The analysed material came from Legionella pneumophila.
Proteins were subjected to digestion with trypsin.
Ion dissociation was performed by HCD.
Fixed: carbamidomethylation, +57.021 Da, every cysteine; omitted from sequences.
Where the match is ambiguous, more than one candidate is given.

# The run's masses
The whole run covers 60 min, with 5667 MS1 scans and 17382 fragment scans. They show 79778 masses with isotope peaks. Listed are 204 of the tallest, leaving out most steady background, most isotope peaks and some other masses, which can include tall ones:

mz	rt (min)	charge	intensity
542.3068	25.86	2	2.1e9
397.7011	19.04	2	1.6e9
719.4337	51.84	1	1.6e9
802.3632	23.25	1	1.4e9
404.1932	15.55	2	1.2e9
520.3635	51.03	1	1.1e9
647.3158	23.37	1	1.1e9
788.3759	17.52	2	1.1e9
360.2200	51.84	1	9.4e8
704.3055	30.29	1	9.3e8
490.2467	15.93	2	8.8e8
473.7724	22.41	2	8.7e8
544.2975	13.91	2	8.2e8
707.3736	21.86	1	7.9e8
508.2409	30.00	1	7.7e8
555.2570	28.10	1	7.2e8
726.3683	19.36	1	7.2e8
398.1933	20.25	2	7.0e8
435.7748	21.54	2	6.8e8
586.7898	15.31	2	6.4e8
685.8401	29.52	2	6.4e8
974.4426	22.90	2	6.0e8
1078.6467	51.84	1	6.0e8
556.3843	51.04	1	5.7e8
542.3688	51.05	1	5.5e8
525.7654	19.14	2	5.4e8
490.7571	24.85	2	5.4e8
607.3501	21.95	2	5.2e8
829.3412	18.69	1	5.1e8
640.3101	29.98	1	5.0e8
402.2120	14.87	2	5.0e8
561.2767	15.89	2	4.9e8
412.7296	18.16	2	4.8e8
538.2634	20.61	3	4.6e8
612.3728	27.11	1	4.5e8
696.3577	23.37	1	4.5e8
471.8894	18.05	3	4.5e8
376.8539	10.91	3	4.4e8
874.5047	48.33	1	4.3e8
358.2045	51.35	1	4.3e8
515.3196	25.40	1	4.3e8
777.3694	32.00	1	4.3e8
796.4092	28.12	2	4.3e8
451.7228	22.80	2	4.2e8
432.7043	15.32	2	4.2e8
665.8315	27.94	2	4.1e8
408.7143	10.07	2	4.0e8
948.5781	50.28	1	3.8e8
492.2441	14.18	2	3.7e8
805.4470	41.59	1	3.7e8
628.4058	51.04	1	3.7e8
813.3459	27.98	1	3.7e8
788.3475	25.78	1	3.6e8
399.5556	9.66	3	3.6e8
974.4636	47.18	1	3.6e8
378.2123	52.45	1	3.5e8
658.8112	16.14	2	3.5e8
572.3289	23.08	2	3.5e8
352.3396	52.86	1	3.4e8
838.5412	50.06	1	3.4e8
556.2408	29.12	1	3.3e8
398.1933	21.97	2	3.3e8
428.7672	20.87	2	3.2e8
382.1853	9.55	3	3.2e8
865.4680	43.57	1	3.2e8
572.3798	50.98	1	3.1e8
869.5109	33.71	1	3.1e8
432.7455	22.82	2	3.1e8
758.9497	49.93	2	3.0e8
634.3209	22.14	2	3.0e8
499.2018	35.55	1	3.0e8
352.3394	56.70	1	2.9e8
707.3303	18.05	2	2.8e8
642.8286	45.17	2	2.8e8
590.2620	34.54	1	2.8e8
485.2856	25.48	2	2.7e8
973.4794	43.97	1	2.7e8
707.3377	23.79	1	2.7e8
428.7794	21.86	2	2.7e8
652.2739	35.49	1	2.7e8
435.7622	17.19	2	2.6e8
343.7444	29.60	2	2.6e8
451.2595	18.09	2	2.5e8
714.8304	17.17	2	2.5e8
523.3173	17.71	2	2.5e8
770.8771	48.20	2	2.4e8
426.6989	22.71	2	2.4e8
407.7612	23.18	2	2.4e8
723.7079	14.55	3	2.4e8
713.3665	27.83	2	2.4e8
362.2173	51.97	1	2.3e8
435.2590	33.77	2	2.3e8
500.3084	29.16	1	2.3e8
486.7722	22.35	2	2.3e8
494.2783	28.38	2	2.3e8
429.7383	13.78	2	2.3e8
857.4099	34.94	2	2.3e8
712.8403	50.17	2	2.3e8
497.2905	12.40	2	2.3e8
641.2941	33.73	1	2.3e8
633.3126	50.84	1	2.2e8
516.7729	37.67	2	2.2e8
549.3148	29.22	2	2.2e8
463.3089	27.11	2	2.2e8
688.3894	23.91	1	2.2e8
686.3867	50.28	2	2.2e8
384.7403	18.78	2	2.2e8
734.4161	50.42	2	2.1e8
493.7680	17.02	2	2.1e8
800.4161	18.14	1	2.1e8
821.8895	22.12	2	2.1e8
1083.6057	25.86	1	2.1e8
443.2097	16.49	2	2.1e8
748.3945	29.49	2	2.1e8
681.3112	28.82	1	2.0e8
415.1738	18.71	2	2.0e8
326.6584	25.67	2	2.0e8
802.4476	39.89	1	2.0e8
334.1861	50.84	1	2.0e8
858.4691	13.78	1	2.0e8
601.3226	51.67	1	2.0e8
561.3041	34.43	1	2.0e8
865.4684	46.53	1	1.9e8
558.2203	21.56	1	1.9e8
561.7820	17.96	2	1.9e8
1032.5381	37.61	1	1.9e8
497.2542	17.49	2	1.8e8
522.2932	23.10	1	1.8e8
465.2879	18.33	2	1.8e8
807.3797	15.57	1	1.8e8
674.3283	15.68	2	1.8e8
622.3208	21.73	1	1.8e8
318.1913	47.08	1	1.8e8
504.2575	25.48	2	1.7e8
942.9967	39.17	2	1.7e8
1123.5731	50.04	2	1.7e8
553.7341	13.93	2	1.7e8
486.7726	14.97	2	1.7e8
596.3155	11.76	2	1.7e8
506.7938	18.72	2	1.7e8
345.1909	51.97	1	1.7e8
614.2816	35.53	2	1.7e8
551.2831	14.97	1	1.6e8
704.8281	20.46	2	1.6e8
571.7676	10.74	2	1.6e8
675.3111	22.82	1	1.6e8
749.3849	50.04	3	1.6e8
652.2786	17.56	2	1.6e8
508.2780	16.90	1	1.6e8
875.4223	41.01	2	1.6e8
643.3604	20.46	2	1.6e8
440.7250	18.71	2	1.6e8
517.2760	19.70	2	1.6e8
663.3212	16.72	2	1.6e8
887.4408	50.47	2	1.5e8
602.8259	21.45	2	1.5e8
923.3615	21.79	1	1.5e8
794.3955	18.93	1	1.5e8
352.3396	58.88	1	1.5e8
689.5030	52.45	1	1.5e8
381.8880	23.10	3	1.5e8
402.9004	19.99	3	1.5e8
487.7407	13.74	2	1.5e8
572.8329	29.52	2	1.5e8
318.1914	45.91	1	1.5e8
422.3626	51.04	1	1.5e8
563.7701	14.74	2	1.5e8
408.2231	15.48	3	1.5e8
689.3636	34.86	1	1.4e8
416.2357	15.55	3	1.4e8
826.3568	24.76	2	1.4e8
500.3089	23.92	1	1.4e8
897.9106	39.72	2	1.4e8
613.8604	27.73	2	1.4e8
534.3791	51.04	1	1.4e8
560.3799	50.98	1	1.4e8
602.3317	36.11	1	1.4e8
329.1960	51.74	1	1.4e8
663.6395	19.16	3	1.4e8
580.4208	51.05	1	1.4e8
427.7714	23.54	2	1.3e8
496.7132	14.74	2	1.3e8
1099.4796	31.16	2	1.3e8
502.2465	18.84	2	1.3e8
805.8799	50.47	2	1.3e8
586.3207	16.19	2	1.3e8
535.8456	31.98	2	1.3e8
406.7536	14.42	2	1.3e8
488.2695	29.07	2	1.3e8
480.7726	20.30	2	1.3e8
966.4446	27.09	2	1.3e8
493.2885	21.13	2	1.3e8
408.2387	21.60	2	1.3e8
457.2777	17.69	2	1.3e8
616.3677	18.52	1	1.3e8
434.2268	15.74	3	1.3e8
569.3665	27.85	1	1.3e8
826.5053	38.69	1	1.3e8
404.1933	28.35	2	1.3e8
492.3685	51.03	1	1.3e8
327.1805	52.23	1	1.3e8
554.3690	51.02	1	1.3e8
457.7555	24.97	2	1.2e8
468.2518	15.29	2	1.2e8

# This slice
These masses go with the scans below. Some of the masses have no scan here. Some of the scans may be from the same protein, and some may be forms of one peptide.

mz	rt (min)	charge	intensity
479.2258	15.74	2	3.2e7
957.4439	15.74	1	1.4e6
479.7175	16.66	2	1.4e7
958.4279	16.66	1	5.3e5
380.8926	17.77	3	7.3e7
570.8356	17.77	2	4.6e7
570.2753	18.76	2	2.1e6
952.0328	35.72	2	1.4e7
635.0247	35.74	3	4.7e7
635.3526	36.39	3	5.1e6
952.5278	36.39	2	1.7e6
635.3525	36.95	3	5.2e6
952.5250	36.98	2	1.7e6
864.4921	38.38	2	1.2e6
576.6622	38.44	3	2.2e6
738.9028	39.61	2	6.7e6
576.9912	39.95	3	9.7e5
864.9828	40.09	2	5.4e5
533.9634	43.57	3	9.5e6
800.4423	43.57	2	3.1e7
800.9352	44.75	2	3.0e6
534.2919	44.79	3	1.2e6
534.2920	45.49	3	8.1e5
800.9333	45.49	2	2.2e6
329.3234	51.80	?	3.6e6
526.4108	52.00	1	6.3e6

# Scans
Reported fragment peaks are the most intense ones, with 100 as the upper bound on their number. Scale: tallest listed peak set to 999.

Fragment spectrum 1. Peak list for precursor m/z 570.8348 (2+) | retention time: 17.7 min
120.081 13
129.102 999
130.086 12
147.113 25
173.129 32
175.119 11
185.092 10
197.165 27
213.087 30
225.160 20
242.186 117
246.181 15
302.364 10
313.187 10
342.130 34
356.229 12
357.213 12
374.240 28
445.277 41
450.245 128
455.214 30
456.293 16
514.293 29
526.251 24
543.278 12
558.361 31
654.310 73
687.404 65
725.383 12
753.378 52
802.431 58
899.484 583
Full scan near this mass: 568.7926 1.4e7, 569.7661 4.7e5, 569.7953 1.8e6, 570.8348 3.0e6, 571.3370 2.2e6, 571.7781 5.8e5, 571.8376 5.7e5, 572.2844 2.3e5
Potential peptides: {"LKPDELAQVK": 0.99}
Explained peaks: 147.11 = y1 | 246.18 = y2 | 374.24 = y3 | 445.28 = y4 | 558.36 = y5 | 687.40 = y6 | 802.43 = y7 | 899.48 = y8 | 450.25 = y8^2 | 514.29 = y9^2 | 242.19 = b2 | 129.10 = y1-18 | 130.09 = y1-17 | 356.23 = y3-18 | 357.21 = y3-17 | 225.16 = b2-17 | 185.09 = int(PD-28) | 213.09 = int(PD) | 313.19 = int(LAQ) | 342.13 = int(PDE) | 455.21 = int(PDEL) | 526.25 = int(PDELA) | 654.31 = int(PDELAQ)

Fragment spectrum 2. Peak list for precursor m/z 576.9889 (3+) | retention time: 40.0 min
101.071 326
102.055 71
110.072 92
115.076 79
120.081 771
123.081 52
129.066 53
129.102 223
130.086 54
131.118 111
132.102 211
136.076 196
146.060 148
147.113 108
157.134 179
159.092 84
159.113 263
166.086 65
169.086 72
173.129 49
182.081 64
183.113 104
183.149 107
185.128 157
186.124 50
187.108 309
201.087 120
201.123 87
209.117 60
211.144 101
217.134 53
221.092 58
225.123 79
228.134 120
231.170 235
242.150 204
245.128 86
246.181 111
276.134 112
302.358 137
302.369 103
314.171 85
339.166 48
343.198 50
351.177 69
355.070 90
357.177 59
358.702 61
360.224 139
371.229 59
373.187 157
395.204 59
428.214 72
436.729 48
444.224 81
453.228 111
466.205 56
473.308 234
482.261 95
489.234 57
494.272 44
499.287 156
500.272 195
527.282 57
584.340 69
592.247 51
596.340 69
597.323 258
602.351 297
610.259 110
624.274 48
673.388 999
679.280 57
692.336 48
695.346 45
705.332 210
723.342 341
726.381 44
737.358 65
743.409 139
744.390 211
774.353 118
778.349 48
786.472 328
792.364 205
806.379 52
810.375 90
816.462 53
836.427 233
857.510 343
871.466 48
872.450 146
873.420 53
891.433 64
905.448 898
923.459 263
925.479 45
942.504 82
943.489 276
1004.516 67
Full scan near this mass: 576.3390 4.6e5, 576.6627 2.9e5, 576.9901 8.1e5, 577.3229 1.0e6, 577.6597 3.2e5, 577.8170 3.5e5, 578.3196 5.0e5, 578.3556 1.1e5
Potential peptides: {"KIQ(+0.98)EPFQAIAELNVK": 0.80, "KIQEPFQ(+0.98)AIAELNVK": 0.15}
Positional isomers that this scan does not fully resolve.
Explained peaks for the leading candidate: 147.11 = y1 | 246.18 = y2 | 360.22 = y3 | 473.31 = y4 | 602.35 = y5 | 673.39 = y6 | 786.47 = y7 | 857.51 = y8 | 371.23 = b3 | 500.27 = b4 | 597.32 = b5 | 744.39 = b6 | 872.45 = b7 | 436.73 = b7^2 | 943.49 = b8 | 129.10 = y1-18 | 130.09 = y1-17 | 343.20 = y3-17 | 584.34 = y5-18 | 482.26 = b4-18 | 726.38 = b6-18 | 428.21 = b7-17^2 | 925.48 = b8-18 | 314.17 = int(IAE) | 339.17 = int(ELN-18) | 357.18 = int(ELN) | 373.19 = int(PFQ) | 444.22 = int(PFQA) | 101.07 = imm. Q | 102.06 = imm. E | 120.08 = imm. F

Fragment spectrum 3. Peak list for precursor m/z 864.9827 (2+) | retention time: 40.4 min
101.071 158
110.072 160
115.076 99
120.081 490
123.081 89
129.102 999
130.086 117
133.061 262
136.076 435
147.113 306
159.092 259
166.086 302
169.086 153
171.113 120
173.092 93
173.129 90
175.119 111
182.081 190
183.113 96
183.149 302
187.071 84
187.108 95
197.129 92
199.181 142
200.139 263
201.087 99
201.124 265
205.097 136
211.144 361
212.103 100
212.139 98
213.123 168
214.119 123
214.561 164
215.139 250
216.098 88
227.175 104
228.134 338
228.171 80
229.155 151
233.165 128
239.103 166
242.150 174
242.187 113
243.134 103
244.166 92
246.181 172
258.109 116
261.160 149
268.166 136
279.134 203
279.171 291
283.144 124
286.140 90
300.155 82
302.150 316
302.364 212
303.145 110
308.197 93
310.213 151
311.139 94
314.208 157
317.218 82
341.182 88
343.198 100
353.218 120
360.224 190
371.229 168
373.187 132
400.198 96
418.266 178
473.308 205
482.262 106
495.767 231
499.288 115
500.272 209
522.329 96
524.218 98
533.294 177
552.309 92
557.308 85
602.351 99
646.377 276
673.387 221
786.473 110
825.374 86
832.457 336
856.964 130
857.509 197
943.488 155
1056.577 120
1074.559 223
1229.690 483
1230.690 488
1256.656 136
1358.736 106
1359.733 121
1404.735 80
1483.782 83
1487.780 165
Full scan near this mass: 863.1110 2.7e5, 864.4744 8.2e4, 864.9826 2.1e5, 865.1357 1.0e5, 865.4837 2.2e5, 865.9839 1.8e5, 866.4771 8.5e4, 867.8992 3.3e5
Potential peptides: {"KIQ(+0.98)EPFQAIAELNVK": 0.99}
Explained peaks: 147.11 = y1 | 246.18 = y2 | 360.22 = y3 | 473.31 = y4 | 602.35 = y5 | 673.39 = y6 | 786.47 = y7 | 857.51 = y8 | 1229.69 = y11 | 1358.74 = y12 | 1487.78 = y13 | 242.19 = b2 | 371.23 = b3 | 500.27 = b4 | 943.49 = b8 | 1056.58 = b9 | 1256.66 = b11 | 1483.78 = b13 | 129.10 = y1-18 | 130.09 = y1-17 | 228.17 = y2-18 | 229.16 = y2-17 | 343.20 = y3-17 | 353.22 = b3-18 | 482.26 = b4-18 | 373.19 = int(PFQ) | 557.31 = int(PFQAI) | 101.07 = imm. Q | 120.08 = imm. F | 1230.69 = y11 13C | 1359.73 = y12 13C

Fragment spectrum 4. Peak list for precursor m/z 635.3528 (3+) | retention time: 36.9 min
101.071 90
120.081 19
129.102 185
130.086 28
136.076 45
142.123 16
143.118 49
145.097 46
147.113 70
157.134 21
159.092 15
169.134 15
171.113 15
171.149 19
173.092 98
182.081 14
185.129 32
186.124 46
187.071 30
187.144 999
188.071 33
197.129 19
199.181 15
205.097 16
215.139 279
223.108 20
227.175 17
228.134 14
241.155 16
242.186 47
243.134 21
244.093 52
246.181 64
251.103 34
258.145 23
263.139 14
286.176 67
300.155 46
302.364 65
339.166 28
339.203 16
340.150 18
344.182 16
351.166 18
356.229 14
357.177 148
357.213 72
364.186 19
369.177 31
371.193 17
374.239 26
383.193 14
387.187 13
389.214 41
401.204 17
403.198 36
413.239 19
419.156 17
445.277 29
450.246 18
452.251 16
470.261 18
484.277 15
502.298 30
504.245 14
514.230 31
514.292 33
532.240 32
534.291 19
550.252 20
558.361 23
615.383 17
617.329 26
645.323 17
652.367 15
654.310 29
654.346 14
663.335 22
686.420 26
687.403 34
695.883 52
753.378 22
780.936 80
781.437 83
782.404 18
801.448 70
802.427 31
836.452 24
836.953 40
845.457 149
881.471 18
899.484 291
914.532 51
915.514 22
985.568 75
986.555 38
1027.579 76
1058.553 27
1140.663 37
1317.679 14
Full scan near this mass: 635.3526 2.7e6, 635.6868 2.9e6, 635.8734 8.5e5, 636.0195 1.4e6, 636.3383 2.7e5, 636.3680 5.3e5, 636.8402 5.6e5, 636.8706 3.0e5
Against scan 1, the neutral mass is about 763.38 Da heavier. Recurring here: scan 1's y2, y3, y4, y5, y6, y7, y8 and y8^2.
Potential peptides: {"TLQ(+0.98)GLSYLKPDELAQVK": 0.99}
Explained peaks: 147.11 = y1 | 246.18 = y2 | 374.24 = y3 | 445.28 = y4 | 558.36 = y5 | 687.40 = y6 | 802.43 = y7 | 899.48 = y8 | 450.25 = y8^2 | 1027.58 = y9 | 1140.66 = y10 | 652.37 = y11^2 | 695.88 = y12^2 | 780.94 = y14^2 | 845.46 = y15^2 | 215.14 = b2 | 344.18 = b3 | 401.20 = b4 | 514.29 = b5 | 129.10 = y1-18 | 130.09 = y1-17 | 356.23 = y3-18 | 357.21 = y3-17 | 881.47 = y8-18 | 836.45 = y15-18^2 | 197.13 = b2-18 | 383.19 = b4-18 | 187.14 = a2 | 143.12 = int(GL-28) | 157.13 = int(LA-28) | 171.11 = int(GL) | 185.13 = int(LA) | 187.07 = int(Q(+0.98)G) | 223.11 = int(SY-28) | 228.13 = int(QV) | 242.19 = int(LK) | 243.13 = int(LQ(+0.98)) | 251.10 = int(SY) | 258.15 = int(GLS) | 300.16 = int(LQ(+0.98)G) | 364.19 = int(LSY) | 387.19 = int(Q(+0.98)GLS) | 413.24 = int(LQ(+0.98)GL) | 654.31 = int(PDELAQ) | 101.07 = imm. Q | 136.08 = imm. Y | 781.44 = y14^2 13C | 836.95 = y15-18^2 13C

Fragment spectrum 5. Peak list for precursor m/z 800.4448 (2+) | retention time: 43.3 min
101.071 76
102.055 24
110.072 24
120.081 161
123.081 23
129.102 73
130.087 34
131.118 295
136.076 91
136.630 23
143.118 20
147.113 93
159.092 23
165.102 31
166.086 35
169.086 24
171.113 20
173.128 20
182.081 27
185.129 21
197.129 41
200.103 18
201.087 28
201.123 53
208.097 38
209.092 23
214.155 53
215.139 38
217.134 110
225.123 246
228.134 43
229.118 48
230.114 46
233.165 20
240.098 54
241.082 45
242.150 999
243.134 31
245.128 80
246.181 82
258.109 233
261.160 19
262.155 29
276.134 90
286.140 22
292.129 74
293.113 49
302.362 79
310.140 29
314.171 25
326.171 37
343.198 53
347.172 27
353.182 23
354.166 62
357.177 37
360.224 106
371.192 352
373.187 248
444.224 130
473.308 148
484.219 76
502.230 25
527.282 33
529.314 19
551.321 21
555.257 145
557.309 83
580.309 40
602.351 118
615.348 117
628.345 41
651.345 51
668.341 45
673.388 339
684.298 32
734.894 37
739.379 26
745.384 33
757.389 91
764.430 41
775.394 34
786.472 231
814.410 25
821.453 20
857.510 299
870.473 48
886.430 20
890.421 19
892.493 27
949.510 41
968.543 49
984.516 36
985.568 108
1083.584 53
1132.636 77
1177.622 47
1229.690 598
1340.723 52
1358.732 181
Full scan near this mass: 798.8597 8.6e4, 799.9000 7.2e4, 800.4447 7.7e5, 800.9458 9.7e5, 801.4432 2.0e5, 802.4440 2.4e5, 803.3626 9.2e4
Relative to scan 3, the neutral mass is about 129.08 Da lighter. Recurring here: that scan's y3, y4, y5, y6, y7, y8, y11 and y12. Shifted by that mass: scan 3's b3 to 242.15 (b2 here), b4 to 371.19 (b3 here), b8 to 814.41 (b7 here).
Potential peptides: {"IQEPFQAIAELNVK": 0.99}
Explained peaks: 147.11 = y1 | 246.18 = y2 | 360.22 = y3 | 473.31 = y4 | 602.35 = y5 | 673.39 = y6 | 786.47 = y7 | 857.51 = y8 | 985.57 = y9 | 1132.64 = y10 | 1229.69 = y11 | 615.35 = y11^2 | 1358.73 = y12 | 242.15 = b2 | 371.19 = b3 | 814.41 = b7 | 129.10 = y1-18 | 130.09 = y1-17 | 968.54 = y9-17 | 1340.72 = y12-18 | 734.89 = y13-18^2 | 225.12 = b2-17 | 353.18 = b3-18 | 354.17 = b3-17 | 214.16 = a2 | 343.20 = a3 | 185.13 = int(AI) | 200.10 = int(QA) | 201.09 = int(AE) | 215.14 = int(EL-28) | 217.13 = int(PF-28) | 228.13 = int(LN) | 230.11 = int(QE-28) | 240.10 = int(QE-18) | 243.13 = int(EL) | 245.13 = int(PF) | 258.11 = int(QE) | 276.13 = int(FQ) | 314.17 = int(IAE) | 347.17 = int(FQA) | 357.18 = int(ELN) | 373.19 = int(PFQ) | 444.22 = int(PFQA) | 502.23 = int(QEPF) | 557.31 = int(PFQAI) | 628.35 = int(PFQAIA) | 101.07 = imm. Q | 102.06 = imm. E | 120.08 = imm. F

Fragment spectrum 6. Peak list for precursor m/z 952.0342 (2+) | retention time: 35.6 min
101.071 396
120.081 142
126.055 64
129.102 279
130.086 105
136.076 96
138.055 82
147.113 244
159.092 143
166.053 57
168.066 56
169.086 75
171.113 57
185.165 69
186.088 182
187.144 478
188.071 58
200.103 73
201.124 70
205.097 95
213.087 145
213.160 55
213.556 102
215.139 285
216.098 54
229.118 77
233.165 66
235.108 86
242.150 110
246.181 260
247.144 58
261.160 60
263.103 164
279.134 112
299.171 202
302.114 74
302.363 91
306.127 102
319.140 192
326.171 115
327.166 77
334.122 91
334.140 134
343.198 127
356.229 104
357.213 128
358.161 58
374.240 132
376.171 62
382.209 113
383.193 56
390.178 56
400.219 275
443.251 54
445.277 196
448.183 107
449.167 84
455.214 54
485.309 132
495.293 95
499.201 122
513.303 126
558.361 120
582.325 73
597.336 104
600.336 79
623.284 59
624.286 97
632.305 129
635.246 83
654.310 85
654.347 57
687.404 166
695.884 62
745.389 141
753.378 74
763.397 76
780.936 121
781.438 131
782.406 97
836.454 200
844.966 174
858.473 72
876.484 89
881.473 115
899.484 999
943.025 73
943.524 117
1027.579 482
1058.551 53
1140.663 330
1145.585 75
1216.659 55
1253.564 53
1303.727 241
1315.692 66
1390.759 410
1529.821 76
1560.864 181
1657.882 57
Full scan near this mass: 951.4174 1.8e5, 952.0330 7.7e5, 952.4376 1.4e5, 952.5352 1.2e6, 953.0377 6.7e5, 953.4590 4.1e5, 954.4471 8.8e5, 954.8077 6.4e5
Relative to scan 4, the neutral mass is about 0.98 Da lighter. The peaks in common include that scan's y4, y5, y6, y8, y9, y10, y12^2 and y14^2. Moved by the same mass, divided by the ion's charge: scan 4's b3 to 343.20, b4 to 400.22, b5 to 513.30, y15^2 to 844.97.
Potential peptides: {"TLQGLSYLKPDELAQVK": 0.99}
Explained peaks: 147.11 = y1 | 246.18 = y2 | 374.24 = y3 | 445.28 = y4 | 558.36 = y5 | 687.40 = y6 | 899.48 = y8 | 1027.58 = y9 | 1140.66 = y10 | 1303.73 = y11 | 1390.76 = y12 | 695.88 = y12^2 | 1560.86 = y14 | 780.94 = y14^2 | 844.97 = y15^2 | 215.14 = b2 | 343.20 = b3 | 400.22 = b4 | 513.30 = b5 | 600.34 = b6 | 763.40 = b7 | 876.48 = b8 | 1216.66 = b11 | 1529.82 = b14 | 1657.88 = b15 | 129.10 = y1-18 | 130.09 = y1-17 | 356.23 = y3-18 | 357.21 = y3-17 | 881.47 = y8-18 | 836.45 = y15-17^2 | 326.17 = b3-17 | 382.21 = b4-18 | 383.19 = b4-17 | 495.29 = b5-18 | 582.33 = b6-18 | 745.39 = b7-18 | 858.47 = b8-18 | 187.14 = a2 | 485.31 = a5 | 943.03 = precursor-18^2 | 943.52 = precursor-17^2 | 171.11 = int(GL) | 186.09 = int(QG) | 200.10 = int(AQ) | 201.12 = int(LS) | 213.09 = int(PD) | 242.15 = int(LQ) | 299.17 = int(LQG) | 358.16 = int(DEL) | 455.21 = int(PDEL) | 654.31 = int(PDELAQ) | 101.07 = imm. Q | 136.08 = imm. Y | 781.44 = y14^2 13C

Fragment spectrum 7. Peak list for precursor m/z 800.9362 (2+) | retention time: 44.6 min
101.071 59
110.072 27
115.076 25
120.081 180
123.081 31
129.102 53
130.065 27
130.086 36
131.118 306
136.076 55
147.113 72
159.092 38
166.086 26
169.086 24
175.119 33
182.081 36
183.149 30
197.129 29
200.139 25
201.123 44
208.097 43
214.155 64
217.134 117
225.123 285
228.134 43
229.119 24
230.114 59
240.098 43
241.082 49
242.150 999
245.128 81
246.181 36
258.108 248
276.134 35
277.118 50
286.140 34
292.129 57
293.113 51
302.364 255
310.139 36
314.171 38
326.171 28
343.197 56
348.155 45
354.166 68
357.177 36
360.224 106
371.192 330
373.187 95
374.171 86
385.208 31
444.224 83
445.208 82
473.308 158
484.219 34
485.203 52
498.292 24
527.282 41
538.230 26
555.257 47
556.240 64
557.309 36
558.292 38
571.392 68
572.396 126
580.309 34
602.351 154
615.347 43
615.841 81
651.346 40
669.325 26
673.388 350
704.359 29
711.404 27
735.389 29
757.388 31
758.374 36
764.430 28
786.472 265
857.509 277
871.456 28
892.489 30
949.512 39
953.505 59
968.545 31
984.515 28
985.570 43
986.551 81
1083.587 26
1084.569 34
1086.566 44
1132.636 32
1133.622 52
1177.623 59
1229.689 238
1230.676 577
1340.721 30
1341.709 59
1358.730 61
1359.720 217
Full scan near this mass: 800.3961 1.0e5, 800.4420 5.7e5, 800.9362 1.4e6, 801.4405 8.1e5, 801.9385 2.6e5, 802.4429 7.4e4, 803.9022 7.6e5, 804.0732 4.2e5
Against scan 5, this peptide measures about 0.98 Da heavier. Recurring here: scan 5's y1, y2, y3, y4, y5, y6, y7 and y8. Shifted by that mass, divided by the ion's charge: scan 5's y9 to 986.55, y10 to 1133.62, y11 to 1230.68, y11^2 to 615.84, y12 to 1359.72.
Potential peptides: {"IQEPFQ(+0.98)AIAELNVK": 0.90, "IQEPFQAIAELNVK selected as M+1": 0.05}
The 1 Da shift has two readings: isotope or deamidation.
Explained peaks for the leading candidate: 147.11 = y1 | 246.18 = y2 | 360.22 = y3 | 473.31 = y4 | 602.35 = y5 | 673.39 = y6 | 786.47 = y7 | 857.51 = y8 | 986.55 = y9 | 1133.62 = y10 | 1230.68 = y11 | 615.84 = y11^2 | 1359.72 = y12 | 242.15 = b2 | 371.19 = b3 | 129.10 = y1-18 | 130.09 = y1-17 | 968.55 = y9-18 | 1341.71 = y12-18 | 735.39 = y13-18^2 | 225.12 = b2-17 | 354.17 = b3-17 | 214.16 = a2 | 343.20 = a3 | 200.14 = int(LN-28) | 217.13 = int(PF-28) | 228.13 = int(LN) | 230.11 = int(QE-28) | 240.10 = int(QE-18) | 245.13 = int(PF) | 258.11 = int(QE) | 277.12 = int(FQ(+0.98)) | 314.17 = int(Q(+0.98)AI) | 348.16 = int(FQ(+0.98)A) | 357.18 = int(ELN) | 374.17 = int(EPF) | 385.21 = int(Q(+0.98)AIA) | 445.21 = int(PFQ(+0.98)A) | 558.29 = int(PFQ(+0.98)AI) | 101.07 = imm. Q | 120.08 = imm. F

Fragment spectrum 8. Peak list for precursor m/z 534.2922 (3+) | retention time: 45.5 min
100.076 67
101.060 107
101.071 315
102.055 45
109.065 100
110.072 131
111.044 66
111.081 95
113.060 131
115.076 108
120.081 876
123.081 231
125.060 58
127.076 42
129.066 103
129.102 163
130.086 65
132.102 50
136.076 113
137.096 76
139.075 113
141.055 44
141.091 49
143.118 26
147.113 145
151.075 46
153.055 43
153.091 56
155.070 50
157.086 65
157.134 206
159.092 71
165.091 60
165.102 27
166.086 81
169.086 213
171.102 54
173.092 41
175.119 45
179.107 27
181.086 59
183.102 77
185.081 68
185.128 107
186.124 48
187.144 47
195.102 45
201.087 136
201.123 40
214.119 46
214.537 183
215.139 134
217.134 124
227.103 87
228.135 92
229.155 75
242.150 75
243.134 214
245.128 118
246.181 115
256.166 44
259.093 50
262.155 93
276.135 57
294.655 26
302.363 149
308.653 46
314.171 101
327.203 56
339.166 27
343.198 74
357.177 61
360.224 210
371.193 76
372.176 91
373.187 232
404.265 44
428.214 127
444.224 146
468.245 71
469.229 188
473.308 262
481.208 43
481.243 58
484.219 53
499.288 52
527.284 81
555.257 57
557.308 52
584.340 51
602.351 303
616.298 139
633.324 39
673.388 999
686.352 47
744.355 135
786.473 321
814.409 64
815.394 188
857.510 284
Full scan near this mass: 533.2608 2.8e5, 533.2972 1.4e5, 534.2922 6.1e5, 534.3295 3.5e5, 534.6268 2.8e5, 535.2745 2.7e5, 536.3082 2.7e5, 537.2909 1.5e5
The same neutral mass as scan 7, in a different charge state. A modification may sit on another residue here, which would move the fragments between the two sites. The peaks in common include that scan's y1, y2, y3, y4, y5, y6, y7 and y8.
Potential peptides: {"IQ(+0.98)EPFQAIAELNVK": 0.95}
Explained peaks: 147.11 = y1 | 246.18 = y2 | 360.22 = y3 | 473.31 = y4 | 602.35 = y5 | 673.39 = y6 | 786.47 = y7 | 857.51 = y8 | 243.13 = b2 | 372.18 = b3 | 469.23 = b4 | 616.30 = b5 | 744.36 = b6 | 815.39 = b7 | 129.10 = y1-18 | 130.09 = y1-17 | 229.16 = y2-17 | 343.20 = y3-17 | 584.34 = y5-18 | 215.14 = a2 | 157.13 = int(AI-28) | 173.09 = int(AE-28) | 185.13 = int(AI) | 186.12 = int(NV-28) | 201.09 = int(AE) | 214.12 = int(NV) | 217.13 = int(PF-28) | 227.10 = int(EP) | 228.14 = int(LN) | 245.13 = int(PF) | 256.17 = int(AIA) | 259.09 = int(Q(+0.98)E) | 276.14 = int(FQ) | 314.17 = int(IAE) | 327.20 = int(LNV) | 339.17 = int(ELN-18) | 357.18 = int(ELN) | 373.19 = int(PFQ) | 428.21 = int(AELN) | 444.22 = int(PFQA) | 557.31 = int(PFQAI) | 101.07 = imm. Q | 102.06 = imm. E | 120.08 = imm. F

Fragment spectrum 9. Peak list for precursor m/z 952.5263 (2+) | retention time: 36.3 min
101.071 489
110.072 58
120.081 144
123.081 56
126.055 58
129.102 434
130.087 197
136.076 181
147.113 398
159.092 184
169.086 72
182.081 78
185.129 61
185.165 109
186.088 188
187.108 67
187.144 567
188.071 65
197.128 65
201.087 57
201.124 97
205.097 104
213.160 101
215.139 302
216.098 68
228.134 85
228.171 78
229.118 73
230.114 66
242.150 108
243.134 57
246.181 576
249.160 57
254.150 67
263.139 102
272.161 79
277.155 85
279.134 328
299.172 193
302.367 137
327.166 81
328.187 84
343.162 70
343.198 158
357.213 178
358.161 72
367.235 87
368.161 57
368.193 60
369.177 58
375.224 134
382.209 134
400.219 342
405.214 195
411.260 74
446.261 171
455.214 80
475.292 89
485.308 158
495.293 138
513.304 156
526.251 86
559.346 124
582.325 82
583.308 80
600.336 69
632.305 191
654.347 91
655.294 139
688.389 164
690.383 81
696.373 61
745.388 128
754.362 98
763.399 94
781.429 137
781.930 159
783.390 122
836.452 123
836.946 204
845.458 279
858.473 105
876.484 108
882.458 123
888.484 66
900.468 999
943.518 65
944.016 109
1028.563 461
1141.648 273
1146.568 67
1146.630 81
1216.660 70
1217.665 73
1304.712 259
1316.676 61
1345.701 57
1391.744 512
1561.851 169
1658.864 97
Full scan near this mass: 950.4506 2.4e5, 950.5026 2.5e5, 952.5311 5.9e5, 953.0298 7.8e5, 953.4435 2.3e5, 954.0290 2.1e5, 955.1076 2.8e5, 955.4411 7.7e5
The same neutral mass as scan 4, in a different charge state. A modification may sit on another residue here, which would move the fragments between the two sites. Shared peaks include scan 4's b2, y1, y2 and y15^2.
Potential peptides: {"TLQGLSYLKPDELAQ(+0.98)VK": 0.99}
Explained peaks: 147.11 = y1 | 246.18 = y2 | 375.22 = y3 | 446.26 = y4 | 559.35 = y5 | 688.39 = y6 | 900.47 = y8 | 1028.56 = y9 | 1141.65 = y10 | 1304.71 = y11 | 1391.74 = y12 | 696.37 = y12^2 | 1561.85 = y14 | 781.43 = y14^2 | 845.46 = y15^2 | 215.14 = b2 | 343.20 = b3 | 400.22 = b4 | 513.30 = b5 | 600.34 = b6 | 763.40 = b7 | 876.48 = b8 | 1216.66 = b11 | 1345.70 = b12 | 1658.86 = b15 | 129.10 = y1-18 | 130.09 = y1-17 | 228.17 = y2-18 | 357.21 = y3-18 | 882.46 = y8-18 | 836.45 = y15-18^2 | 836.95 = y15-17^2 | 197.13 = b2-18 | 382.21 = b4-18 | 495.29 = b5-18 | 582.33 = b6-18 | 583.31 = b6-17 | 745.39 = b7-18 | 858.47 = b8-18 | 187.14 = a2 | 485.31 = a5 | 943.52 = precursor-18^2 | 944.02 = precursor-17^2 | 185.13 = int(LA) | 186.09 = int(QG) | 201.09 = int(AQ(+0.98)) | 201.12 = int(LS) | 229.12 = int(Q(+0.98)V) | 242.15 = int(LQ) | 243.13 = int(EL) | 249.16 = int(YL-28) | 277.16 = int(YL) | 299.17 = int(LQG) | 358.16 = int(DEL) | 455.21 = int(PDEL) | 526.25 = int(PDELA) | 655.29 = int(PDELAQ(+0.98)) | 101.07 = imm. Q | 136.08 = imm. Y | 781.93 = y14^2 13C | 1217.67 = b11 13C

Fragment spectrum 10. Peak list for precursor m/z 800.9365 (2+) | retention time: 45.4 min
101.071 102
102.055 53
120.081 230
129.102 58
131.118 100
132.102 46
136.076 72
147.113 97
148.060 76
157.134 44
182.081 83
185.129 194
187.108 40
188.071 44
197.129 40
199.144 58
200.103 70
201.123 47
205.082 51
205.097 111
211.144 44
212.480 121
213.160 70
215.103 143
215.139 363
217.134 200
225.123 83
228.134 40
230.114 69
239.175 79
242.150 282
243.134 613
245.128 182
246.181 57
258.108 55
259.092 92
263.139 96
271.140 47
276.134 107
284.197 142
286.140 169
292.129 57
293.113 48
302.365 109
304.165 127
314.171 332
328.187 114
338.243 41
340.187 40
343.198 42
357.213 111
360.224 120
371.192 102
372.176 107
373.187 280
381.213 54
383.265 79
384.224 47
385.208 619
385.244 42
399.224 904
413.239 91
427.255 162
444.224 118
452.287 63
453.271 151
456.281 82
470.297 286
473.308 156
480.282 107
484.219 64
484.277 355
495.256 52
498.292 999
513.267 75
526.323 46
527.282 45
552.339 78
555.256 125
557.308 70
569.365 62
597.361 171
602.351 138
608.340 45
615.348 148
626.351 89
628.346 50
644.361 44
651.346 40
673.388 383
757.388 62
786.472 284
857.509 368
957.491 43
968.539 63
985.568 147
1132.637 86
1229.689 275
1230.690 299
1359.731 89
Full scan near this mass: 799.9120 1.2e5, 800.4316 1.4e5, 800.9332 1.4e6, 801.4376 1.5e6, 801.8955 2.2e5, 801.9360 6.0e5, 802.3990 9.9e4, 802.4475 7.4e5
The same precursor as scan 7. A modification may sit on another residue here, which would move the fragments between the two sites. The peaks in common include that scan's y1, y2, y3, y4, y5, y6, y7 and y8.
Potential peptides: {"IQ(+0.98)EPFQAIAELNVK": 0.95}
Explained peaks: 147.11 = y1 | 246.18 = y2 | 360.22 = y3 | 473.31 = y4 | 602.35 = y5 | 673.39 = y6 | 786.47 = y7 | 857.51 = y8 | 985.57 = y9 | 1132.64 = y10 | 1229.69 = y11 | 615.35 = y11^2 | 243.13 = b2 | 372.18 = b3 | 129.10 = y1-18 | 343.20 = y3-17 | 456.28 = y4-17 | 968.54 = y9-17 | 225.12 = b2-18 | 215.14 = a2 | 314.17 = int(IAE) | 373.19 = int(PFQ) | 384.22 = int(QAIA) | 385.21 = int(AIAE) | 427.26 = int(IAEL) | 444.22 = int(PFQA) | 557.31 = int(PFQAI) | 628.35 = int(PFQAIA) | 101.07 = imm. Q | 102.06 = imm. E | 120.08 = imm. F | 1230.69 = y11 13C

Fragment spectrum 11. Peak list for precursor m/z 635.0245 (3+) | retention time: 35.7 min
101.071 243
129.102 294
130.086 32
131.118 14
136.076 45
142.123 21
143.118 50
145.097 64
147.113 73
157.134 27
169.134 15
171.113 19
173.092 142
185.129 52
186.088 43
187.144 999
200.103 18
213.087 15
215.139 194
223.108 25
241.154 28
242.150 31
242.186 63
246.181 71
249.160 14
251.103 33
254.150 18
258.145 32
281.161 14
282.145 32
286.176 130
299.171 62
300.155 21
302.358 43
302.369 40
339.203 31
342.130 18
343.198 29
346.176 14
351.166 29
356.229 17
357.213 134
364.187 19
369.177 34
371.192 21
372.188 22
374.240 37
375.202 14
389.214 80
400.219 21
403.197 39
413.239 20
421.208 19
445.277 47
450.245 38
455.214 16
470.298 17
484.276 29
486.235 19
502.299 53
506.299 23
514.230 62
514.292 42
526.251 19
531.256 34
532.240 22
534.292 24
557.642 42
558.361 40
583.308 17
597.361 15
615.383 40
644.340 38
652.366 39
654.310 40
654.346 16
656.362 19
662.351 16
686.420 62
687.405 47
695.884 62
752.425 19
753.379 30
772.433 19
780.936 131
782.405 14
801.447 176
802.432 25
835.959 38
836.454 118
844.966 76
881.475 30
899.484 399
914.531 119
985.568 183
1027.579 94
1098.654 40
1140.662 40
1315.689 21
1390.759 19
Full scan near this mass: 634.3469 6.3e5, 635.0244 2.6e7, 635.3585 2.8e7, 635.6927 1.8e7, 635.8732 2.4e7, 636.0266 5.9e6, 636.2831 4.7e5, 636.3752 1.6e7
Same neutral mass as scan 6, at another charge and at about the same time. The peaks in common include scan 6's y6, y8, y9, y10, y12, y12^2, y14^2 and y15^2.
Potential peptides: {"TLQGLSYLKPDELAQVK": 0.99}
Explained peaks: 147.11 = y1 | 246.18 = y2 | 374.24 = y3 | 445.28 = y4 | 558.36 = y5 | 687.41 = y6 | 802.43 = y7 | 899.48 = y8 | 450.25 = y8^2 | 1027.58 = y9 | 514.29 = y9^2 | 1140.66 = y10 | 652.37 = y11^2 | 1390.76 = y12 | 695.88 = y12^2 | 752.43 = y13^2 | 780.94 = y14^2 | 844.97 = y15^2 | 215.14 = b2 | 343.20 = b3 | 400.22 = b4 | 129.10 = y1-18 | 130.09 = y1-17 | 356.23 = y3-18 | 357.21 = y3-17 | 881.48 = y8-18 | 835.96 = y15-18^2 | 836.45 = y15-17^2 | 583.31 = b6-17 | 187.14 = a2 | 143.12 = int(GL-28) | 157.13 = int(LA-28) | 171.11 = int(GL) | 185.13 = int(LA) | 186.09 = int(QG) | 200.10 = int(AQ) | 213.09 = int(PD) | 223.11 = int(SY-28) | 242.15 = int(LQ) | 242.19 = int(LK) | 251.10 = int(SY) | 258.15 = int(GLS) | 299.17 = int(LQG) | 342.13 = int(PDE) | 346.18 = int(LSY-18) | 364.19 = int(LSY) | 421.21 = int(GLSY) | 455.21 = int(PDEL) | 526.25 = int(PDELA) | 654.31 = int(PDELAQ) | 101.07 = imm. Q | 136.08 = imm. Y
Apparently also in the isolation window: TAIAIDAIINQK/2 at m/z 635.87, with 173.09 = b2 | 286.18 = b3 | 389.21 = y3 | 470.30 = b5 | 502.30 = y4 | 615.38 = y5 | 656.36 = b7 | 686.42 = y6 | 801.45 = y7 | 914.53 = y8 | 985.57 = y9 | 1098.65 = y10

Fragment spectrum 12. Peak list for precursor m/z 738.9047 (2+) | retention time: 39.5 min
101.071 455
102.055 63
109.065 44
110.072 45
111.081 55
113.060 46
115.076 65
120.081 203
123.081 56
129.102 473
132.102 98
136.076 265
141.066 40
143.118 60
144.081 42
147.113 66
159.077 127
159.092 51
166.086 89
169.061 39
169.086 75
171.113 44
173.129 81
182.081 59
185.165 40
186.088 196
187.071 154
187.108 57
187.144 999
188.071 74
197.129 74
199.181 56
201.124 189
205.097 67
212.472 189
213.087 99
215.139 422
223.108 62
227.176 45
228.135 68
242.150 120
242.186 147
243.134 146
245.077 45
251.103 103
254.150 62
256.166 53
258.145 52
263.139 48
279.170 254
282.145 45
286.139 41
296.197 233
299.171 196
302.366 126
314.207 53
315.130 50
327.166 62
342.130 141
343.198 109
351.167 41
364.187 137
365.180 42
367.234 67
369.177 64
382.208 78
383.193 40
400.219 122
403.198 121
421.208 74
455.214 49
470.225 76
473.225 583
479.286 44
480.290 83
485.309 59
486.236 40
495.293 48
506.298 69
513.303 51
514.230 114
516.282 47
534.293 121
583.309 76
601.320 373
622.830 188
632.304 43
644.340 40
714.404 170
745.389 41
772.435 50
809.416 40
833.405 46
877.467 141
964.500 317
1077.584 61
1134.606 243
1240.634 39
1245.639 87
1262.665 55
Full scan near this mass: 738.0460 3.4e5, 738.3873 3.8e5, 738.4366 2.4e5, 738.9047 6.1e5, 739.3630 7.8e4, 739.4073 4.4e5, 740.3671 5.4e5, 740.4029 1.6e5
Compared with scan 11, the neutral mass is about 426.26 Da lighter. Recurring here: that scan's b2, b3 and b4. Shifted by that mass: scan 11's y5 to 132.10 (y1 here), y8 to 473.23 (y4 here), y9 to 601.32 (y5 here), y10 to 714.40 (y6 here), y12 to 964.50 (y8 here).
Potential peptides: {"TLQGLSYLKPDEL": 0.99}
Explained peaks: 132.10 = y1 | 473.23 = y4 | 601.32 = y5 | 714.40 = y6 | 877.47 = y7 | 964.50 = y8 | 1077.58 = y9 | 1134.61 = y10 | 1262.67 = y11 | 215.14 = b2 | 343.20 = b3 | 400.22 = b4 | 513.30 = b5 | 243.13 = y2-18 | 455.21 = y4-18 | 1245.64 = y11-17 | 622.83 = y11-18^2 | 197.13 = b2-18 | 382.21 = b4-18 | 383.19 = b4-17 | 495.29 = b5-18 | 583.31 = b6-17 | 745.39 = b7-18 | 187.14 = a2 | 485.31 = a5 | 143.12 = int(GL-28) | 171.11 = int(GL) | 173.13 = int(LS-28) | 186.09 = int(QG) | 201.12 = int(LS) | 213.09 = int(PD) | 223.11 = int(SY-28) | 242.15 = int(LQ) | 242.19 = int(LK) | 245.08 = int(DE) | 251.10 = int(SY) | 258.15 = int(GLS) | 299.17 = int(LQG) | 342.13 = int(PDE) | 364.19 = int(LSY) | 421.21 = int(GLSY) | 470.23 = int(KPDE) | 101.07 = imm. Q | 102.06 = imm. E | 136.08 = imm. Y

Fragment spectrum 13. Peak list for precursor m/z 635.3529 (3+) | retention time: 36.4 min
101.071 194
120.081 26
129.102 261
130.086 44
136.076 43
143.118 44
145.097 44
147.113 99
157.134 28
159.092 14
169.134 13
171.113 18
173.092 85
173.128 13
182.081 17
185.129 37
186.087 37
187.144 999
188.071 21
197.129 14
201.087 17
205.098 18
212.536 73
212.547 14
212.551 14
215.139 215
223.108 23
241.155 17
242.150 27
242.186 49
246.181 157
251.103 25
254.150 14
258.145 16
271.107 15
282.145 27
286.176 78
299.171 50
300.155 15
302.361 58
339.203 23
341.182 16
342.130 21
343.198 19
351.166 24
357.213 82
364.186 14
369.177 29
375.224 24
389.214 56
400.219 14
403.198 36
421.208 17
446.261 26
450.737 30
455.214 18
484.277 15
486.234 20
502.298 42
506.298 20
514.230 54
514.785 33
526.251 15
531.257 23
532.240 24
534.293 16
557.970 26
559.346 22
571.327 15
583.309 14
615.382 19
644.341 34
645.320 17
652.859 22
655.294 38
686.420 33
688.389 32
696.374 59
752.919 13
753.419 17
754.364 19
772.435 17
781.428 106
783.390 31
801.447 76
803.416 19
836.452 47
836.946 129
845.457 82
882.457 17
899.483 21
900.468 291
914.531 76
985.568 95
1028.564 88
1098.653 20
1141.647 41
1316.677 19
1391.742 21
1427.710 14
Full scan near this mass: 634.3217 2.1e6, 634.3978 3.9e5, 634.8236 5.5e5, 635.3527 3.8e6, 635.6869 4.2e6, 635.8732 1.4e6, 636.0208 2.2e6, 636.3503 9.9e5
The same precursor as scan 4. A modification may sit on another residue here, which would move the fragments between the two sites. The peaks in common include that scan's b2, y1, y2 and y15^2.
Potential peptides: {"TLQGLSYLKPDELAQ(+0.98)VK": 0.99}
Explained peaks: 147.11 = y1 | 246.18 = y2 | 375.22 = y3 | 446.26 = y4 | 559.35 = y5 | 688.39 = y6 | 803.42 = y7 | 900.47 = y8 | 450.74 = y8^2 | 1028.56 = y9 | 514.79 = y9^2 | 1141.65 = y10 | 571.33 = y10^2 | 652.86 = y11^2 | 1391.74 = y12 | 696.37 = y12^2 | 752.92 = y13^2 | 781.43 = y14^2 | 845.46 = y15^2 | 215.14 = b2 | 343.20 = b3 | 400.22 = b4 | 129.10 = y1-18 | 130.09 = y1-17 | 357.21 = y3-18 | 882.46 = y8-18 | 644.34 = y11-17^2 | 836.45 = y15-18^2 | 836.95 = y15-17^2 | 197.13 = b2-18 | 583.31 = b6-17 | 187.14 = a2 | 143.12 = int(GL-28) | 157.13 = int(LA-28) | 171.11 = int(GL) | 173.09 = int(AQ(+0.98)-28) | 185.13 = int(LA) | 186.09 = int(QG) | 201.09 = int(AQ(+0.98)) | 223.11 = int(SY-28) | 242.15 = int(LQ) | 242.19 = int(LK) | 251.10 = int(SY) | 258.15 = int(GLS) | 299.17 = int(LQG) | 300.16 = int(AQ(+0.98)V) | 341.18 = int(KPD) | 342.13 = int(PDE) | 364.19 = int(LSY) | 421.21 = int(GLSY) | 455.21 = int(PDEL) | 526.25 = int(PDELA) | 655.29 = int(PDELAQ(+0.98)) | 101.07 = imm. Q | 136.08 = imm. Y | 753.42 = y13^2 13C

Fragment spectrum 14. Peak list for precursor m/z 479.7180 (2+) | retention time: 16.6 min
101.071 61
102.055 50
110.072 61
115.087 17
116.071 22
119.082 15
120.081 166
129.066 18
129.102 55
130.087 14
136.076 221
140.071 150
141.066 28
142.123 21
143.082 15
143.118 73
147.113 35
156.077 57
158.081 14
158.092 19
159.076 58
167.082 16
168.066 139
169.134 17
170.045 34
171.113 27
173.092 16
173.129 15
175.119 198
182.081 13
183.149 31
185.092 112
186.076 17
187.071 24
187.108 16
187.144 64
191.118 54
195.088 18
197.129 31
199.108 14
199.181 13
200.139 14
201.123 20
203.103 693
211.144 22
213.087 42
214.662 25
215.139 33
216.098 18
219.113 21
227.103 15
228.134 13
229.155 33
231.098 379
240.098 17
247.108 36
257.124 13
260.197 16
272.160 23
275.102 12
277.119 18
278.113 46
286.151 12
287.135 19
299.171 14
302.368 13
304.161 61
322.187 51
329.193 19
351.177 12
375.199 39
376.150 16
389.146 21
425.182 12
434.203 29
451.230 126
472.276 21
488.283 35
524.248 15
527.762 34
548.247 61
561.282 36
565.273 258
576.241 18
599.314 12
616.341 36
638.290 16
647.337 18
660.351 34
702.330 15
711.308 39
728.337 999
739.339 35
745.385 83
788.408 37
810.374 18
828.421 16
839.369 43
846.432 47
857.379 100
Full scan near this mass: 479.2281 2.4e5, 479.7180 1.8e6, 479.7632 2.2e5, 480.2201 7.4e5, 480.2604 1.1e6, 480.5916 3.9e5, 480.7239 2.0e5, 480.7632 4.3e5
Potential peptides: {"TQ(+0.98)YNFER": 0.99}
Explained peaks: 175.12 = y1 | 304.16 = y2 | 451.23 = y3 | 565.27 = y4 | 728.34 = y5 | 857.38 = y6 | 231.10 = b2 | 158.09 = y1-17 | 286.15 = y2-18 | 287.14 = y2-17 | 434.20 = y3-17 | 548.25 = y4-17 | 711.31 = y5-17 | 839.37 = y6-18 | 213.09 = b2-18 | 376.15 = b3-18 | 203.10 = a2 | 277.12 = int(FE) | 278.11 = int(YN) | 425.18 = int(YNF) | 102.06 = imm. E | 120.08 = imm. F | 136.08 = imm. Y

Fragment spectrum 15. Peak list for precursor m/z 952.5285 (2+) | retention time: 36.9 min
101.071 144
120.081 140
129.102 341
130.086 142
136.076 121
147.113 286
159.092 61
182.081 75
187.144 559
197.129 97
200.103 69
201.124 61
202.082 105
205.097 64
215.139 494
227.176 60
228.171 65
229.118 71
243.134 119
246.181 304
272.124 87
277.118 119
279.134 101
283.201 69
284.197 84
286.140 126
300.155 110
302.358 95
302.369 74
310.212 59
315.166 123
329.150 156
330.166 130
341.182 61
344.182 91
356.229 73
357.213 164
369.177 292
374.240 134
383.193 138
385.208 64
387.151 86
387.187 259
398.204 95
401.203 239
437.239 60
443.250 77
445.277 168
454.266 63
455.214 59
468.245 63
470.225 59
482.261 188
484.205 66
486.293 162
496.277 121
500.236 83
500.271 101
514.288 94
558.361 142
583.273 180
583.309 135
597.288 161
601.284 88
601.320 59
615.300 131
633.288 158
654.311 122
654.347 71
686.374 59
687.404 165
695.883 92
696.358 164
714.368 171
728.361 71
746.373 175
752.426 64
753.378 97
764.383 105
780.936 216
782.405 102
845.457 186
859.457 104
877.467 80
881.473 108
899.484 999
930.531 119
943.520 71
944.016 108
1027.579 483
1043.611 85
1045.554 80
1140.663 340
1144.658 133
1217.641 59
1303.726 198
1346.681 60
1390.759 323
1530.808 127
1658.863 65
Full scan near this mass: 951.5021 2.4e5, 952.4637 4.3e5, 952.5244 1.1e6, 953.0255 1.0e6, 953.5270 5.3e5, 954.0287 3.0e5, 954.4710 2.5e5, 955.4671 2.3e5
Same precursor as scan 9. A modification may sit on another residue here, which would move the fragments between the two sites. Recurring here: that scan's b2, b15, y1, y2 and y15^2.
Potential peptides: {"TLQ(+0.98)GLSYLKPDELAQVK": 0.99}
Explained peaks: 147.11 = y1 | 246.18 = y2 | 374.24 = y3 | 445.28 = y4 | 558.36 = y5 | 687.40 = y6 | 899.48 = y8 | 1027.58 = y9 | 1140.66 = y10 | 1303.73 = y11 | 1390.76 = y12 | 695.88 = y12^2 | 752.43 = y13^2 | 780.94 = y14^2 | 845.46 = y15^2 | 215.14 = b2 | 344.18 = b3 | 401.20 = b4 | 514.29 = b5 | 601.32 = b6 | 764.38 = b7 | 877.47 = b8 | 1217.64 = b11 | 1346.68 = b12 | 1530.81 = b14 | 1658.86 = b15 | 129.10 = y1-18 | 130.09 = y1-17 | 228.17 = y2-18 | 356.23 = y3-18 | 357.21 = y3-17 | 881.47 = y8-18 | 197.13 = b2-18 | 383.19 = b4-18 | 496.28 = b5-18 | 583.31 = b6-18 | 746.37 = b7-18 | 859.46 = b8-18 | 187.14 = a2 | 486.29 = a5 | 943.52 = precursor-18^2 | 944.02 = precursor-17^2 | 200.10 = int(AQ) | 201.12 = int(LS) | 243.13 = int(LQ(+0.98)) | 300.16 = int(LQ(+0.98)G) | 341.18 = int(KPD) | 387.19 = int(Q(+0.98)GLS) | 454.27 = int(LKPD) | 455.21 = int(PDEL) | 470.23 = int(KPDE) | 654.31 = int(PDELAQ) | 101.07 = imm. Q | 136.08 = imm. Y

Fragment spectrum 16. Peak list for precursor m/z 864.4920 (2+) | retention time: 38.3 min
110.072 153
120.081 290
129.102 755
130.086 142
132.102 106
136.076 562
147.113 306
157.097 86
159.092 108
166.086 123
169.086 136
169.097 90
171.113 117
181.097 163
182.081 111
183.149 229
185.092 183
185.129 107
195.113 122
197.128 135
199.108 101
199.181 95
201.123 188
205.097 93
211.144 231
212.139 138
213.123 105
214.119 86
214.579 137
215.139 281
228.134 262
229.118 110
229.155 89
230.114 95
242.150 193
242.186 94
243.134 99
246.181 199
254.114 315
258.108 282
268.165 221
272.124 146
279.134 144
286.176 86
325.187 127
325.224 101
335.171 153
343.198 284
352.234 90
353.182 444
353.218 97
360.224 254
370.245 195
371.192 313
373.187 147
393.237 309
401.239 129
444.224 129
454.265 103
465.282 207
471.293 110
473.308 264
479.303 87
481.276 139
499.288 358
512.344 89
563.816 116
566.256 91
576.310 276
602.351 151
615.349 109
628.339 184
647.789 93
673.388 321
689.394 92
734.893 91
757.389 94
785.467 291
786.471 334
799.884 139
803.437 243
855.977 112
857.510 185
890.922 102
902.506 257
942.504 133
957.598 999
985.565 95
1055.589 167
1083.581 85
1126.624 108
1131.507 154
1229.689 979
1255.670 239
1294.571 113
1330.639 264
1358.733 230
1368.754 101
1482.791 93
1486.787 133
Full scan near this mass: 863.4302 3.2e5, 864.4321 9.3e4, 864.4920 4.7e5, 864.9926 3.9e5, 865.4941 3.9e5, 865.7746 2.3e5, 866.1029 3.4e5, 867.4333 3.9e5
Against scan 3, the neutral mass is about 0.98 Da lighter. Recurring here: scan 3's y3, y4, y5, y6, y7, y8, y11 and y12. Shifted by that mass: scan 3's b3 to 370.25, b4 to 499.29, b8 to 942.50, b9 to 1055.59, b11 to 1255.67.
Potential peptides: {"KIQEPFQAIAELNVK": 0.99}
Explained peaks: 147.11 = y1 | 246.18 = y2 | 360.22 = y3 | 473.31 = y4 | 602.35 = y5 | 673.39 = y6 | 786.47 = y7 | 857.51 = y8 | 985.57 = y9 | 1229.69 = y11 | 615.35 = y11^2 | 1358.73 = y12 | 1486.79 = y13 | 242.19 = b2 | 370.25 = b3 | 499.29 = b4 | 942.50 = b8 | 1055.59 = b9 | 1126.62 = b10 | 563.82 = b10^2 | 1255.67 = b11 | 628.34 = b11^2 | 1368.75 = b12 | 1482.79 = b13 | 129.10 = y1-18 | 130.09 = y1-17 | 229.16 = y2-17 | 343.20 = y3-17 | 734.89 = y13-18^2 | 352.23 = b3-18 | 353.22 = b3-17 | 481.28 = b4-18 | 471.29 = a4 | 855.98 = precursor-17^2 | 353.18 = int(IQE-18) | 371.19 = int(IQE) | 373.19 = int(PFQ) | 444.22 = int(PFQA) | 120.08 = imm. F

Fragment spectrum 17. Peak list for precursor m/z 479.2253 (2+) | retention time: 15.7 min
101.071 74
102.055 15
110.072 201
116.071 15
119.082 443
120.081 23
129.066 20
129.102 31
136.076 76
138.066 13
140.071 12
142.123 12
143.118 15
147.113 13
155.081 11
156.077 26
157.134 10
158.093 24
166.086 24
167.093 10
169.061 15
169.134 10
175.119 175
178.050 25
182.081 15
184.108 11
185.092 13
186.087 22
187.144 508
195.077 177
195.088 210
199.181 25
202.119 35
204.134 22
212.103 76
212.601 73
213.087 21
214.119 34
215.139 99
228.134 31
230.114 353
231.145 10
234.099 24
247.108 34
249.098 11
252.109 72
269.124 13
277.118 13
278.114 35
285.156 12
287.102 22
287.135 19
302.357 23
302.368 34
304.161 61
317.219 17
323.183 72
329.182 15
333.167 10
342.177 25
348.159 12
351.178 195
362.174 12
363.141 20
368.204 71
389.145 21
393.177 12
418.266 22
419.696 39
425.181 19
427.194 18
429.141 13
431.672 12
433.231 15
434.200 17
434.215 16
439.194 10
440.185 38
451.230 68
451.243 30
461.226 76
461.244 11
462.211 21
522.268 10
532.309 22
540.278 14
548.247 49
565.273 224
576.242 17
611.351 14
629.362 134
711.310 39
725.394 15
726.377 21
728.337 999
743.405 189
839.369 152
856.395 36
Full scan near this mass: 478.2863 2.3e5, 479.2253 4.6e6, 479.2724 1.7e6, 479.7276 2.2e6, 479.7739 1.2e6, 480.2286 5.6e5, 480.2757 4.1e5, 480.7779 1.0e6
Against scan 14, this peptide measures about 0.99 Da lighter. Recurring here: that scan's y1, y2, y3, y4 and y5. Moved by the same mass: that scan's b2 to 230.11, y6 to 856.40.
Potential peptides: {"TQYNFER": 0.99}
Explained peaks: 175.12 = y1 | 304.16 = y2 | 451.23 = y3 | 565.27 = y4 | 728.34 = y5 | 856.40 = y6 | 230.11 = b2 | 393.18 = b3 | 158.09 = y1-17 | 287.14 = y2-17 | 434.20 = y3-17 | 548.25 = y4-17 | 711.31 = y5-17 | 839.37 = y6-17 | 419.70 = y6-18^2 | 212.10 = b2-18 | 213.09 = b2-17 | 202.12 = a2 | 425.18 = int(YNF) | 101.07 = imm. Q | 102.06 = imm. E | 120.08 = imm. F | 136.08 = imm. Y

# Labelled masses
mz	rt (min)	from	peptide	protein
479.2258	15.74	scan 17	TQYNFER	Phasin family protein (A0AAN5PJ90)
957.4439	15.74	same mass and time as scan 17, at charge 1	TQYNFER	Phasin family protein (A0AAN5PJ90)
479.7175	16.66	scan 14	TQ(+0.98)YNFER	Phasin family protein (A0AAN5PJ90)
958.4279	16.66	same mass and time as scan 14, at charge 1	TQ(+0.98)YNFER	Phasin family protein (A0AAN5PJ90)
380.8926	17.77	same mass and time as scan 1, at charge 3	LKPDELAQVK	Phasin family protein (A0AAN5PJ90)
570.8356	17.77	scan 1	LKPDELAQVK	Phasin family protein (A0AAN5PJ90)
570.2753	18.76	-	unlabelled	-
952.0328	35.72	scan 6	TLQGLSYLKPDELAQVK	Phasin family protein (A0AAN5PJ90)
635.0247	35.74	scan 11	TLQGLSYLKPDELAQVK	Phasin family protein (A0AAN5PJ90)
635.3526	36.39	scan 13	TLQGLSYLKPDELAQ(+0.98)VK	Phasin family protein (A0AAN5PJ90)
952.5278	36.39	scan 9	TLQGLSYLKPDELAQ(+0.98)VK	Phasin family protein (A0AAN5PJ90)
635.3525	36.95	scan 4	TLQ(+0.98)GLSYLKPDELAQVK	Phasin family protein (A0AAN5PJ90)
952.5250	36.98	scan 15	TLQ(+0.98)GLSYLKPDELAQVK	Phasin family protein (A0AAN5PJ90)
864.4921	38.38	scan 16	KIQEPFQAIAELNVK	Phasin family protein (A0AAN5PJ90)
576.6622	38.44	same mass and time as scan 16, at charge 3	KIQEPFQAIAELNVK	Phasin family protein (A0AAN5PJ90)
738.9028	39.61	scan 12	TLQGLSYLKPDEL	Phasin family protein (A0AAN5PJ90)
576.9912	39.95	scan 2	KIQ(+0.98)EPFQAIAELNVK (site uncertain)	Phasin family protein (A0AAN5PJ90)
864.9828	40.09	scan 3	KIQ(+0.98)EPFQAIAELNVK	Phasin family protein (A0AAN5PJ90)
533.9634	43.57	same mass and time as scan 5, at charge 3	IQEPFQAIAELNVK	Phasin family protein (A0AAN5PJ90)
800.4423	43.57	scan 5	IQEPFQAIAELNVK	Phasin family protein (A0AAN5PJ90)
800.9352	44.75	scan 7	IQEPFQ(+0.98)AIAELNVK	Phasin family protein (A0AAN5PJ90)
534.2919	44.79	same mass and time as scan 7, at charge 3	IQEPFQ(+0.98)AIAELNVK	Phasin family protein (A0AAN5PJ90)
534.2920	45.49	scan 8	IQ(+0.98)EPFQAIAELNVK	Phasin family protein (A0AAN5PJ90)
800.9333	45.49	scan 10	IQ(+0.98)EPFQAIAELNVK	Phasin family protein (A0AAN5PJ90)
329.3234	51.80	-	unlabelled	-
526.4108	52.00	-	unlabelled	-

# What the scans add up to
- Scans 1, 2, 3, 4, 5, 6, 7, 8, 9, 10, 11, 12, 13, 14, 15, 16 and 17: 6 peptides of Phasin family protein (JBJ86_08120, A0AAN5PJ90). These scans cover residues 23-29 and 36-67 of its 118 residues.